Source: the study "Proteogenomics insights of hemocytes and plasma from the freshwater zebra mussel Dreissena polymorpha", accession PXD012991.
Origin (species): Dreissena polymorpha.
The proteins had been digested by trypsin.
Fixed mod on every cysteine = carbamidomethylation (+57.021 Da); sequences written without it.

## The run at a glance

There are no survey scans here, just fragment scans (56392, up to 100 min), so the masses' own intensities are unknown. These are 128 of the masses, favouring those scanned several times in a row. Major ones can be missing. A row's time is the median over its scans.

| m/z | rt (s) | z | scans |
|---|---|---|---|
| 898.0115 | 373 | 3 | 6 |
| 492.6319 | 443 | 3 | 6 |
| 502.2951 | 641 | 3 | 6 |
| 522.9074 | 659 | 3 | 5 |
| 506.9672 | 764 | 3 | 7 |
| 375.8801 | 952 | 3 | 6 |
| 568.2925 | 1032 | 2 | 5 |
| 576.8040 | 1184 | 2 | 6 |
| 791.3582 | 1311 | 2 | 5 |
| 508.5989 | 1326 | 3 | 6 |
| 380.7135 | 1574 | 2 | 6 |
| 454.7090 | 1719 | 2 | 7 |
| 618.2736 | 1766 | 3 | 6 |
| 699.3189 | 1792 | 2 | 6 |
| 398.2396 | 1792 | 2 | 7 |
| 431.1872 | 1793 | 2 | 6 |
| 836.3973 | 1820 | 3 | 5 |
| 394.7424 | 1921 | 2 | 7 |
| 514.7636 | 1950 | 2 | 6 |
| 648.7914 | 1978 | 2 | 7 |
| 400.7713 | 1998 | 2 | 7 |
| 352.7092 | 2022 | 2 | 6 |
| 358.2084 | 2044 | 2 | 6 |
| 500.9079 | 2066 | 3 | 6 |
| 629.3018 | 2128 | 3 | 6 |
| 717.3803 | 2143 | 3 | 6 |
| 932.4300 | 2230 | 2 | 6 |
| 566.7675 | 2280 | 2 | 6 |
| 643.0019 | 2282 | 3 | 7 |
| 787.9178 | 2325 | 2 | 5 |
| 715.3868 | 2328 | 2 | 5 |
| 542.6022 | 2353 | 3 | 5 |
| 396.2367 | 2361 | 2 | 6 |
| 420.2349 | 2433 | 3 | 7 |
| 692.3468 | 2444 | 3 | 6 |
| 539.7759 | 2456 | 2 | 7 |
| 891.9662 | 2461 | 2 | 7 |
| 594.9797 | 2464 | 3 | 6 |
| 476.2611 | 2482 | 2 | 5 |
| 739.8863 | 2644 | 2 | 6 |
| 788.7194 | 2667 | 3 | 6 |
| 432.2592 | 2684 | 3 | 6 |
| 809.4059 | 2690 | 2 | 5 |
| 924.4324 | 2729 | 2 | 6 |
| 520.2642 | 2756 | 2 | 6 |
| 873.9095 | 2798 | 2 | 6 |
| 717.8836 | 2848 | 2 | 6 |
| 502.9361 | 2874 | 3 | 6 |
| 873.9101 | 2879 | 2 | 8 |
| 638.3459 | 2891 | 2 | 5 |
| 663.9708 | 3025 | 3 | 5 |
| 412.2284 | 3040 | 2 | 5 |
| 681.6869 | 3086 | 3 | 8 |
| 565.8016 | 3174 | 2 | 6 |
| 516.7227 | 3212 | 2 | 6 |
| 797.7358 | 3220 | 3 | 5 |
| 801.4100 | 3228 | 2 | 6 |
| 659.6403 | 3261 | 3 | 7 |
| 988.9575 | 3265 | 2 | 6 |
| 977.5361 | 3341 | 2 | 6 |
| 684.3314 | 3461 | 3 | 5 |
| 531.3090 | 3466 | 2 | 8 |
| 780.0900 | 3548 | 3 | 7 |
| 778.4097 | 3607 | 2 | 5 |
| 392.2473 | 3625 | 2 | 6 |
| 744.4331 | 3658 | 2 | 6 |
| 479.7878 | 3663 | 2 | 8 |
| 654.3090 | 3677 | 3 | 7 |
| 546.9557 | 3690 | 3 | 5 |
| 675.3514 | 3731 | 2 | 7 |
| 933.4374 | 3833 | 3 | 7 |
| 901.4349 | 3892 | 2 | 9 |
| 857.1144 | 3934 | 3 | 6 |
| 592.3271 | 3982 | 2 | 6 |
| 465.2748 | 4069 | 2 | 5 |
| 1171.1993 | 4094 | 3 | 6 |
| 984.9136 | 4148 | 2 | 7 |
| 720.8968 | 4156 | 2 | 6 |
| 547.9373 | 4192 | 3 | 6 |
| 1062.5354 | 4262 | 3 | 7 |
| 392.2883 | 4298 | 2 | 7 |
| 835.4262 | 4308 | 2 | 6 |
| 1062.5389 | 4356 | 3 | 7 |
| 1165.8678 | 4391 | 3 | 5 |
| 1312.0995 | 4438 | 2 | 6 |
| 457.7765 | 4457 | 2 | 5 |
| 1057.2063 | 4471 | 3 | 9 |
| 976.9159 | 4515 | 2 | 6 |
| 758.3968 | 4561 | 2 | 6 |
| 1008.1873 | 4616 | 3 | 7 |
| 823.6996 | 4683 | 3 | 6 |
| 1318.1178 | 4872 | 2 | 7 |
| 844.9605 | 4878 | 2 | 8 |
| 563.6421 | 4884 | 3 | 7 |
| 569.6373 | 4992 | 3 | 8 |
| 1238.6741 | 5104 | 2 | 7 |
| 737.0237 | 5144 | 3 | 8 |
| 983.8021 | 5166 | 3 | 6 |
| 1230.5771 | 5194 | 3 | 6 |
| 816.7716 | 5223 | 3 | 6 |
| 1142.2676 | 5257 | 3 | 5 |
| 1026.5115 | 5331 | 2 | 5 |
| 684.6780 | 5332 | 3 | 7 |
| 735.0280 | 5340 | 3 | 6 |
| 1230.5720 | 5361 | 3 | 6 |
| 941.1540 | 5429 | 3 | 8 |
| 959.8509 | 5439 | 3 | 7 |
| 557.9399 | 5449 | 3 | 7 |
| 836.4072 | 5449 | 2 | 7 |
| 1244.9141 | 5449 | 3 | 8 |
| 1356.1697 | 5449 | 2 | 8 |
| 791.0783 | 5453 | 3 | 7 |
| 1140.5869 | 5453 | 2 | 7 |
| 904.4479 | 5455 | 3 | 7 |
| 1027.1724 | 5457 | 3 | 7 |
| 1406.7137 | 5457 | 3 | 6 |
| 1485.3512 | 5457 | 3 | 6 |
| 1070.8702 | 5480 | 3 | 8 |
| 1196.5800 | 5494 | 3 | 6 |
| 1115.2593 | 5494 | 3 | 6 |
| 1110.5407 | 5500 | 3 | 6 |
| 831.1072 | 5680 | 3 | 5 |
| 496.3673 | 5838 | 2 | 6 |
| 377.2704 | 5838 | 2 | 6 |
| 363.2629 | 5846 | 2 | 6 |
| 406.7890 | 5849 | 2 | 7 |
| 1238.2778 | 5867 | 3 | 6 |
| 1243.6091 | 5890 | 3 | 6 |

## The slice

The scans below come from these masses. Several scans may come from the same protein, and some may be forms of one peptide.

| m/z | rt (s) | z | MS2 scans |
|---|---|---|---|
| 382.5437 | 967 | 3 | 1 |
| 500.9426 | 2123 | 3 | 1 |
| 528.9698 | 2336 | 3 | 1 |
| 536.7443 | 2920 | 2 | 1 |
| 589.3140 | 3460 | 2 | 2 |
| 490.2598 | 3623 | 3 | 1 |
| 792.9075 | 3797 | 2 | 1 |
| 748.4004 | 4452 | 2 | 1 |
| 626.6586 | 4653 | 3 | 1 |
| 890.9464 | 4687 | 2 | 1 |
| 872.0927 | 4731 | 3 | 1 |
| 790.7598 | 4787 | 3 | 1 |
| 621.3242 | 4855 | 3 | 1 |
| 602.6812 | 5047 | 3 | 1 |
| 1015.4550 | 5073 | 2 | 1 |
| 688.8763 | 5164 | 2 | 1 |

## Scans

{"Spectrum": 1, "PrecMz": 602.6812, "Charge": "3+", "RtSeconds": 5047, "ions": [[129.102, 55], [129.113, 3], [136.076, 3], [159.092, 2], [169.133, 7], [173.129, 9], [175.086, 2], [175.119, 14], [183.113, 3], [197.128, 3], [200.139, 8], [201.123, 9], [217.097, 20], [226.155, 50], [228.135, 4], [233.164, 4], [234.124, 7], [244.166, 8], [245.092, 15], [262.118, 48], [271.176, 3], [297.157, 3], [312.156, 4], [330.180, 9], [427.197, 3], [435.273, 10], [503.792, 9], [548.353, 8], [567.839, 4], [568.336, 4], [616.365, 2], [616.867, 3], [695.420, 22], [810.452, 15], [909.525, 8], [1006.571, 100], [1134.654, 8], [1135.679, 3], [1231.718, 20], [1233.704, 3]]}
Peak labels: y1 at 175.119, y3 at 435.273, y4 at 548.353, y5 at 695.420, y6 at 810.452, y7 at 909.525, y8 at 1006.571, y8^2 at 503.792, y9 at 1134.654, y9^2 at 567.839, y10 at 1231.718, y10^2 at 616.365, b2 at 262.118, y2-NH3 at 271.176, b2-NH3 at 245.092, a2 at 234.124, PV-CO internal at 169.133, IS-CO internal at 173.129, IS-H2O internal at 183.113, PV internal at 197.128, NI-CO internal at 200.139, IS internal at 201.123, PK internal at 226.155, NI internal at 228.135, PVD internal at 312.156, immonium R at 129.113, y9^2+i at 568.336, y10^2+i at 616.867
Top candidate: FNISLPKPVDFIFLR (prob. 99%)

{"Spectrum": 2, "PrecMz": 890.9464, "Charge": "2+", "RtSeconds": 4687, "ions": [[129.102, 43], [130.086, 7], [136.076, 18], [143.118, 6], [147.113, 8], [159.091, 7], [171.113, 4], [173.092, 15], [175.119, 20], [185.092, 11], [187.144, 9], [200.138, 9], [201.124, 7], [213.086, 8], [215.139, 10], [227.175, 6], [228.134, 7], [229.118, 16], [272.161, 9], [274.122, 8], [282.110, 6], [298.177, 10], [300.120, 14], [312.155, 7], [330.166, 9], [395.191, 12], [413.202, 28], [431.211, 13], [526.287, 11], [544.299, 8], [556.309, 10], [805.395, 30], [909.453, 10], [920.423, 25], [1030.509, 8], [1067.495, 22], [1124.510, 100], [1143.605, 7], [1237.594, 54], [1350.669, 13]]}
Peak labels: y1 at 175.119, y6 at 805.395, y7 at 920.423, y8 at 1067.495, y9 at 1124.510, y10 at 1237.594, y11 at 1350.669, b2 at 229.118, b3 at 330.166, b4 at 431.211, b5 at 544.299, b3-H2O at 312.155, b4-H2O at 413.202, b5-H2O at 526.287, a2 at 201.124, LG-CO internal at 143.118, LG internal at 171.113, TL-CO internal at 187.144, TL internal at 215.139, LL internal at 227.175, immonium W at 159.091
Top candidate: IDTTLLGFDNTTWQR (prob. 99%)

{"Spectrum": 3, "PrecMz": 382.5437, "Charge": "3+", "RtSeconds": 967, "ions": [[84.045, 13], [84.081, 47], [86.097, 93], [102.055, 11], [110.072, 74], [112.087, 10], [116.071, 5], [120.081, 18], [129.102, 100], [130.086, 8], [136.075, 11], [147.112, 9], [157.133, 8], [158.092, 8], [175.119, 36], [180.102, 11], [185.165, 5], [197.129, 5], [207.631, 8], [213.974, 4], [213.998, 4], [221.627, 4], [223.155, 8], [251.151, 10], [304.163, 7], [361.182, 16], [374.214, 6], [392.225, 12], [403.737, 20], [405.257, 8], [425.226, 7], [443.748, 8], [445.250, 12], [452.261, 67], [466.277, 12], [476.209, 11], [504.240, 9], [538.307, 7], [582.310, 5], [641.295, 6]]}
Peak labels: y1 at 175.119, y3 at 374.214, y4 at 445.250, y5 at 582.310, b2 at 251.151, y1-NH3 at 158.092, a2 at 223.155, immonium E-H2O at 84.045, immonium L/I at 86.097, immonium E at 102.055, immonium H at 110.072, immonium R-NH3 at 112.087
Top candidate: HLALEHAQAR (prob. 99%)

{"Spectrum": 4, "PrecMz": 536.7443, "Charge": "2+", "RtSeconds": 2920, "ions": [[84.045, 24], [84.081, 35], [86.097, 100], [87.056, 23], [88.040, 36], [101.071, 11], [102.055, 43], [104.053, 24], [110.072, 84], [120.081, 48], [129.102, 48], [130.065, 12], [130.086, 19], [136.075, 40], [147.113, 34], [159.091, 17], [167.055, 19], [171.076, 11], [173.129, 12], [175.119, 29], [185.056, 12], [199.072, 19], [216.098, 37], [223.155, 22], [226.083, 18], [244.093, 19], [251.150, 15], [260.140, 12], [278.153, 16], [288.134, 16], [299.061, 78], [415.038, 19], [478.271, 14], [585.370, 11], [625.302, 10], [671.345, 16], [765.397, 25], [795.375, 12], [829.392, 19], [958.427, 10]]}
Peak labels: y1 at 147.113, y2 at 278.153, y4 at 478.271, y5 at 625.302, y7 at 829.392, y8 at 958.427, b2 at 244.093, y1-H2O at 129.102, y1-NH3 at 130.086, y2-H2O at 260.140, y7-CH4SO at 765.397, b2-H2O at 226.083, a1 at 87.056, a2 at 216.098, immonium E-H2O at 84.045, immonium K-NH3 at 84.081, immonium L/I at 86.097, immonium E at 102.055, immonium M at 104.053, immonium F at 120.081
Top candidate: NEGFM(+15.99)SLMK (prob. 99%)

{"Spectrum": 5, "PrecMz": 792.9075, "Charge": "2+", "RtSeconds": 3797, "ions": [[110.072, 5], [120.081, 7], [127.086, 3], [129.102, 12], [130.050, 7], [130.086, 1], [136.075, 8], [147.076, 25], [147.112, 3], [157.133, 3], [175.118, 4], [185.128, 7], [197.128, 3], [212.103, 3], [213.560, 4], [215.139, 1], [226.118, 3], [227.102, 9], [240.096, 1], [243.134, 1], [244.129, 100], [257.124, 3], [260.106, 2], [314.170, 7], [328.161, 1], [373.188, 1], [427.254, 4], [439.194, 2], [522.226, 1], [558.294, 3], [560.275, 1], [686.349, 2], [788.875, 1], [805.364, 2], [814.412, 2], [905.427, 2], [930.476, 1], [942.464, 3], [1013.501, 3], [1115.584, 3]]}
Peak labels: y1 at 147.076, y2 at 244.129, b2 at 185.128, b3 at 314.170, b4 at 427.254, b5 at 558.294, b6 at 686.349, b7 at 814.412, b8 at 942.464, b9 at 1013.501, y1-NH3 at 130.050, y2-H2O at 226.118, y2-NH3 at 227.102, a2 at 157.133, VP internal at 197.128, LE-CO internal at 215.139, LE internal at 243.134, QQ internal at 257.124, MQ internal at 260.106, QQA internal at 328.161, IMQ internal at 373.188
Top candidate: ALEIMQQQAQTVPQ (prob. 99%)

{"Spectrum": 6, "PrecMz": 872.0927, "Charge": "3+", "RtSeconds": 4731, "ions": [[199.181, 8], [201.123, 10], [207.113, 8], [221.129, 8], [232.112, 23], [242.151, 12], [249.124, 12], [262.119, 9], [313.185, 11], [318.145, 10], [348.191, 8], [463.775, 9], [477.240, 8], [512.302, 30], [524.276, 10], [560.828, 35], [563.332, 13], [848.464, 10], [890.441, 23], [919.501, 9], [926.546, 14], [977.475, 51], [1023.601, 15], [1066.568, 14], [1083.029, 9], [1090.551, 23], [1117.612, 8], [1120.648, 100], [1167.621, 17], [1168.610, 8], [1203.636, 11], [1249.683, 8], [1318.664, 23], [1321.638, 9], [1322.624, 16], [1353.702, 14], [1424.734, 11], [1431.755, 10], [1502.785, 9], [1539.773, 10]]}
Peak labels: y4 at 563.332, y7 at 848.464, y8 at 919.501, y9 at 1066.568, y10 at 1167.621, y11 at 1353.702, y12 at 1424.734, y13 at 1539.773, y19^2 at 1083.029, b3-H2O at 318.145
Top candidate: TSFNPDATLQDAWTFAAVDKYPR (prob. 90%)

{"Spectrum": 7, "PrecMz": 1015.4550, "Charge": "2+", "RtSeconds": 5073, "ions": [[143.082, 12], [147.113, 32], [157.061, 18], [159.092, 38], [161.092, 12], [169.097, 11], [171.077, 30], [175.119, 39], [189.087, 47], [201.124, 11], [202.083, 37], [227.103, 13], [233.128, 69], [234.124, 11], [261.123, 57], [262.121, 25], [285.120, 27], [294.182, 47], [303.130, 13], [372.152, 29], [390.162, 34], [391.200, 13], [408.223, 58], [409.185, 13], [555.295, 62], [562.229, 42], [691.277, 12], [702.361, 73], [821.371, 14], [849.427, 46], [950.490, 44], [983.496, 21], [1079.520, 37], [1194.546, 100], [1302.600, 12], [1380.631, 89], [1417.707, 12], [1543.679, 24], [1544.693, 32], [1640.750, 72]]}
Peak labels: y1 at 147.113, y2 at 294.182, y3 at 408.223, y4 at 555.295, y5 at 702.361, y6 at 849.427, y8 at 1079.520, y9 at 1194.546, y10 at 1380.631, y11 at 1543.679, y12 at 1640.750, b2 at 189.087, b3 at 303.130, b4 at 390.162, y3-NH3 at 391.200, b2-H2O at 171.077, b3-H2O at 285.120, b4-H2O at 372.152, a2 at 161.092, NS internal at 202.083, PY-CO internal at 233.128, FN-CO internal at 234.124, PY internal at 261.123, FN internal at 262.121, FFN internal at 409.185, PYWD internal at 562.229, immonium W at 159.092, y11+i at 1544.693
Top candidate: STNSPYWDETFFFNFK (prob. 99%)

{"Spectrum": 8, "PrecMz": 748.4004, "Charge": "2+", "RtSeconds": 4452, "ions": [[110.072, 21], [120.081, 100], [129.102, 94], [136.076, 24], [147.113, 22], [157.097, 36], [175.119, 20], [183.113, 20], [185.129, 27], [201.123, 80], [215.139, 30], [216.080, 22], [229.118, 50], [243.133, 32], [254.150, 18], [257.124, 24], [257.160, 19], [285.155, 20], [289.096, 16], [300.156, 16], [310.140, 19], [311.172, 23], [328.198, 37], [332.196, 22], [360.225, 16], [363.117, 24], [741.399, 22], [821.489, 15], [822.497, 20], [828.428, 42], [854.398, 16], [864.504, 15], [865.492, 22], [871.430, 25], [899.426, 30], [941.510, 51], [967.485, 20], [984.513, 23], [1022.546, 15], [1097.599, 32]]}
Peak labels: none
Top candidate: no confident match

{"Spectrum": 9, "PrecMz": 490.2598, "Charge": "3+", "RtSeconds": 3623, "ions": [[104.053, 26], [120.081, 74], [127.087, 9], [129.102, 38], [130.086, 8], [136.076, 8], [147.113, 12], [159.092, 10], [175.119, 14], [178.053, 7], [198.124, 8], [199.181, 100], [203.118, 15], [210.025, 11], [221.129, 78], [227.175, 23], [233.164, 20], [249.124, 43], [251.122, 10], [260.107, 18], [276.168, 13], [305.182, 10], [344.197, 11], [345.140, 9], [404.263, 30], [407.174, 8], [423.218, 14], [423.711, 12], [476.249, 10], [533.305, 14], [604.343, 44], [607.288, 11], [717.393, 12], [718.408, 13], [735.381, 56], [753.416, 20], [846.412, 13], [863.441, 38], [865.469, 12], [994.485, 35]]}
Peak labels: y1 at 147.113, y3 at 404.263, y4 at 533.305, y5 at 604.343, y6 at 735.381, y7 at 863.441, y8 at 994.485, b2 at 227.175, y1-H2O at 129.102, y1-NH3 at 130.086, y7-NH3 at 846.412, y7-H2O^2 at 423.218, y7-NH3^2 at 423.711, a2 at 199.181, TF-CO internal at 221.129, TF internal at 249.124, MQ internal at 260.107, FMQ internal at 407.174, immonium M at 104.053, immonium F at 120.081
Top candidate: LLTFMQMAETRK (prob. 99%)

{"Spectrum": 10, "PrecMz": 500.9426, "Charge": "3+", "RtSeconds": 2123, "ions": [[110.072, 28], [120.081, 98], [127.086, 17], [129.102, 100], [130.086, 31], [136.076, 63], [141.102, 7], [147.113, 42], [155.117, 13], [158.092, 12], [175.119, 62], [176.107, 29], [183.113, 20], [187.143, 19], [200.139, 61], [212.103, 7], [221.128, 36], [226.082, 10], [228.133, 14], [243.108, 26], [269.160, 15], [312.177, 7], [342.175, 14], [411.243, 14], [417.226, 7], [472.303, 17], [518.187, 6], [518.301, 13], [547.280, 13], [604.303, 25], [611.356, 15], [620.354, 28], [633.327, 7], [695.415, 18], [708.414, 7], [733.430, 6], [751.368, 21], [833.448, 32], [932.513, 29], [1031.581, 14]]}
Peak labels: y1 at 175.119, y4 at 518.301, y5 at 633.327, y7 at 833.448, y7^2 at 417.226, y8 at 932.513, y9 at 1031.581, b2 at 228.133, b3 at 342.175, y1-NH3 at 158.092, a2 at 200.139
Top candidate: NINQVVSIDKNTR (prob. 99%)

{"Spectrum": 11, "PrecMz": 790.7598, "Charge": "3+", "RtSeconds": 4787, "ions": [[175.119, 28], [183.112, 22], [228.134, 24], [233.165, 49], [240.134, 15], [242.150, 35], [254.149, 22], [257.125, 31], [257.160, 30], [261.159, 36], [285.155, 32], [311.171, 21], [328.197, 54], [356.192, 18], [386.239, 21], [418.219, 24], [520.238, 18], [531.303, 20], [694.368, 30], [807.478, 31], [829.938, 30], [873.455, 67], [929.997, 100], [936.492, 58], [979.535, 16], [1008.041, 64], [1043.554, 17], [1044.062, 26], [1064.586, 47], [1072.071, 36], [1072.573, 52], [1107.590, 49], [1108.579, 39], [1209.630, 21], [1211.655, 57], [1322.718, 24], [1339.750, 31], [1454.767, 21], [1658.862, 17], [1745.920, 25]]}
Peak labels: y1 at 175.119, y3 at 418.219, y4 at 531.303, y5 at 694.368, y7 at 936.492, y8 at 1064.586, y9 at 1211.655, y10 at 1339.750, y11 at 1454.767, y13 at 1658.862, y13^2 at 829.938, y14^2 at 873.455, y15^2 at 929.997, y16^2 at 979.535, y17^2 at 1008.041, y18^2 at 1043.554, y19^2 at 1072.071, y20^2 at 1107.590, b3 at 228.134, b4 at 285.155, b5 at 356.192, y10-NH3 at 1322.718, a4 at 257.160, a5 at 328.197, AGAG internal at 257.125, y18^2+i at 1044.062, y19^2+i at 1072.573
Top candidate: GVAGAGVLSGFDKFKELYLGWR (prob. 99%)

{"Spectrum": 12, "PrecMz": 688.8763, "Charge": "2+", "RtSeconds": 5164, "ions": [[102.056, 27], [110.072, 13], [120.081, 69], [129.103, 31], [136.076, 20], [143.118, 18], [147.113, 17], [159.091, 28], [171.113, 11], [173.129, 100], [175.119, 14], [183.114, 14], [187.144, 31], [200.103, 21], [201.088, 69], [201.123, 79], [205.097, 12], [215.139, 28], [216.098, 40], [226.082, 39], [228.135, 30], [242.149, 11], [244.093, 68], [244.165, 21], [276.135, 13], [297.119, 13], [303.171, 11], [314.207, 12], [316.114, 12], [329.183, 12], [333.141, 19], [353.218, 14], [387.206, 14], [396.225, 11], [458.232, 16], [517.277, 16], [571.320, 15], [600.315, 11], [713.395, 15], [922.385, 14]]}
Peak labels: y3 at 333.141, b2 at 201.123, b3 at 314.207, y2-H2O at 201.088, y3-NH3 at 316.114, b2-H2O at 183.114, b4-H2O at 353.218, b6-H2O at 571.320, a2 at 173.129, GFA internal at 276.135, TIN internal at 329.183, immonium E at 102.056, immonium F at 120.081
Top candidate: SLIGFAQLTINEA (prob. 90%)

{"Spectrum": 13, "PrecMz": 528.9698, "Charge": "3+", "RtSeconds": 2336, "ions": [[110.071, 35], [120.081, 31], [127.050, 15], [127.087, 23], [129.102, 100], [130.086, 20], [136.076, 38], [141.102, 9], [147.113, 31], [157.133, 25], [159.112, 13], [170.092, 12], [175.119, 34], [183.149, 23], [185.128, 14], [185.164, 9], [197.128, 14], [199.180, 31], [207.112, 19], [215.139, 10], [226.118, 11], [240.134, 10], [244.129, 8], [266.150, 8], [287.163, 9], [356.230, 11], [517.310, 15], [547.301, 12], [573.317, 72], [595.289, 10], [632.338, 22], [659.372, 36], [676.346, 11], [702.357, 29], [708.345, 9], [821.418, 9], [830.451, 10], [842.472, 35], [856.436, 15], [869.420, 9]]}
Peak labels: y1 at 147.113, y6 at 659.372, y1-H2O at 129.102, y1-NH3 at 130.086, b10-NH3^2 at 547.301, a2 at 199.180
Top candidate: IIDKTQLNPSSLQK (prob. 60%); other (prob. 40%)

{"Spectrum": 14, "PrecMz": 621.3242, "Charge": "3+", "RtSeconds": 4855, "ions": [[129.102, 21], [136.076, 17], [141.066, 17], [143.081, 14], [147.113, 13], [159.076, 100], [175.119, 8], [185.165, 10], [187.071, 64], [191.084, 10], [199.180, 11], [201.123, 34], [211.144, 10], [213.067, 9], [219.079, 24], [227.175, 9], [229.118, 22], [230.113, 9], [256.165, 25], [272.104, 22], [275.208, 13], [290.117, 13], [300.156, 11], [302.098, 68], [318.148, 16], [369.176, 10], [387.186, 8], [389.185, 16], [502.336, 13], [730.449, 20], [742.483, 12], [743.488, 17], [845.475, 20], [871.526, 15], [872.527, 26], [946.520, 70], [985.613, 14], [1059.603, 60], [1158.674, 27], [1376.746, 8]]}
Peak labels: y1 at 147.113, y2 at 275.208, y4 at 502.336, y6 at 730.449, y7 at 845.475, y8 at 946.520, y9 at 1059.603, y10 at 1158.674, y12 at 1376.746, b2 at 187.071, b3 at 302.098, y1-H2O at 129.102, a2 at 159.076, SM-CO internal at 191.084, DL-CO internal at 201.123, SM internal at 219.079, DL internal at 229.118, ASM-H2O internal at 272.104, ASM internal at 290.117, ADL internal at 300.156, SMV internal at 318.148, DLAS internal at 387.186, ASMV internal at 389.185
Top candidate: DADLASMVITDLDQVKK (prob. 99%)

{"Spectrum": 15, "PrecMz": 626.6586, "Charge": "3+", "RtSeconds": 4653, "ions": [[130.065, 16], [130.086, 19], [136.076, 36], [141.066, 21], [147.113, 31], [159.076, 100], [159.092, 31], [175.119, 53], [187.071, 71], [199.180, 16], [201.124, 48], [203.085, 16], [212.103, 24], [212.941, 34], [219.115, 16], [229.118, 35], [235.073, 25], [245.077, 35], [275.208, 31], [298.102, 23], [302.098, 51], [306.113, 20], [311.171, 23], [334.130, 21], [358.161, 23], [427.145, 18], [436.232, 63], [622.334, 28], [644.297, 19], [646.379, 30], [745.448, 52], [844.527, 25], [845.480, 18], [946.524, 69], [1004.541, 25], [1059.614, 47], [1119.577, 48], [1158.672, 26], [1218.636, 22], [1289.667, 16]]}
Relative to scan 14, the neutral mass is about 16.00 Da heavier. The peaks in common include that scan's b2, b3, y1, y2, y7, y8, y9 and y10.
Peak labels: y1 at 147.113, y2 at 275.208, y7 at 845.480, y8 at 946.524, y9 at 1059.614, y10 at 1158.672, b2 at 187.071, b3 at 302.098, y1-NH3 at 130.086, a2 at 159.076, ASM(+15.99) internal at 306.113
Top candidate: DADLASM(+15.99)VITDLDQVKK (prob. 99%)

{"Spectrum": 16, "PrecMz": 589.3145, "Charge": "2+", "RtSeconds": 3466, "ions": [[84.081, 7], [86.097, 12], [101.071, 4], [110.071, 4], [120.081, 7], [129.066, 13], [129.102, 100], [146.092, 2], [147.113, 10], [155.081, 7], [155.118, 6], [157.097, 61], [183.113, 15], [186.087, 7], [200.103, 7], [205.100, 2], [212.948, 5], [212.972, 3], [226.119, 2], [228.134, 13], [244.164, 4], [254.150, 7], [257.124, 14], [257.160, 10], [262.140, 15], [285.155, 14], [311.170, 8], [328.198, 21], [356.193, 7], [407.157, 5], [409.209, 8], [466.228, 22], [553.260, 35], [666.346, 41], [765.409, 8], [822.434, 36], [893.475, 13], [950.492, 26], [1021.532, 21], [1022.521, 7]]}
Relative to scan 11, the neutral mass is about 1192.64 Da lighter. Shared peaks include scan 11's b3, b4 and b5. Shifted by that mass: scan 11's y13 to 466.228 (y4 here).
Peak labels: y1 at 147.113, y2 at 262.140, y3 at 409.209, y4 at 466.228, y5 at 553.260, y6 at 666.346, y7 at 765.409, y8 at 822.434, y9 at 893.475, y10 at 950.492, y11 at 1021.532, b2 at 157.097, b3 at 228.134, b4 at 285.155, b5 at 356.193, a2 at 129.102, a4 at 257.160, a5 at 328.198, AG-CO internal at 101.071, AG internal at 129.066, GAG internal at 186.087, AGA internal at 200.103, AGAG internal at 257.124, SGFD internal at 407.157, immonium K-NH3 at 84.081, immonium L/I at 86.097, immonium F at 120.081
Top candidate: GVAGAGVLSGFDK (prob. 99%)

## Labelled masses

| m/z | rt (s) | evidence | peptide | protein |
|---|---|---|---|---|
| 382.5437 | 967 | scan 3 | HLALEHAQAR | UBX domain-containing protein 4 (A0A9D4C151) |
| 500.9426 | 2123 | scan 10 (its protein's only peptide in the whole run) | NINQVVSIDKNTR | Uncharacterized protein (A0A9D4E016) (rests on one peptide) |
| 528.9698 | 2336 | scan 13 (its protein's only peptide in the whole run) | IIDKTQLNPSSLQK (uncertain) | non-specific serine/threonine protein kinase (A0A9D4KQW5), if the peptide is right (rests on one peptide) |
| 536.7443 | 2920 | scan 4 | NEGFM(+15.99)SLMK | ADP/ATP translocase (A0A9D4RBM8) |
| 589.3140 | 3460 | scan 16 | GVAGAGVLSGFDK | ADP/ATP translocase (A0A9D4RBM8) |
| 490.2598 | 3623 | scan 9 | LLTFMQMAETRK | Eukaryotic translation initiation factor 3 subunit M (A0A9D4MK79) |
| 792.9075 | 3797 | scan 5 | ALEIMQQQAQTVPQ | Eukaryotic translation initiation factor 3 subunit M (A0A9D4MK79) |
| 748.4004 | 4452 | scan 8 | not assigned | - |
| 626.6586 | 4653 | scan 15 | DADLASM(+15.99)VITDLDQVKK | Eukaryotic translation initiation factor 3 subunit M (A0A9D4MK79) |
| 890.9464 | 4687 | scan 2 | IDTTLLGFDNTTWQR | Ankyrin repeat domain-containing protein (A0A9D4N2V2) |
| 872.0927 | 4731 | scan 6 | TSFNPDATLQDAWTFAAVDKYPR | UBX domain-containing protein 4 (A0A9D4C151) |
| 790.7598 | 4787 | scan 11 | GVAGAGVLSGFDKFKELYLGWR | ADP/ATP translocase (A0A9D4RBM8) |
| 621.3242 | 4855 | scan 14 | DADLASMVITDLDQVKK | Eukaryotic translation initiation factor 3 subunit M (A0A9D4MK79) |
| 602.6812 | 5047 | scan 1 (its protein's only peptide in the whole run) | FNISLPKPVDFIFLR | GDP-Man:Man(3)GlcNAc(2)-PP-Dol alpha-1,2-mannosyltransferase (A0A9D4K6D4) (rests on one peptide) |
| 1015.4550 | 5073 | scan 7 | STNSPYWDETFFFNFK | C2 domain-containing protein (A0A9D4F1H5) |
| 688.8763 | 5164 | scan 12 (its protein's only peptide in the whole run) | SLIGFAQLTINEA | Uncharacterized protein (A0A9D4HJW3) (rests on one peptide) |

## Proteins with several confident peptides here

- Scans 3 and 6: 2 peptides of UBX domain-containing protein 4 (DPMN_058112, A0A9D4C151). These scans cover residues 237-259 and 453-462 of its 947 residues.
- Scans 4, 11 and 16: 3 peptides of ADP/ATP translocase (DPMN_023716, A0A9D4RBM8). These scans cover residues 267-275 and 284-305 of its 310 residues.
- Scans 5, 9, 14 and 15: 3 peptides of Eukaryotic translation initiation factor 3 subunit M (DPMN_000778, A0A9D4MK79). These scans cover residues 135-151, 281-292 and 372-385 of its 385 residues.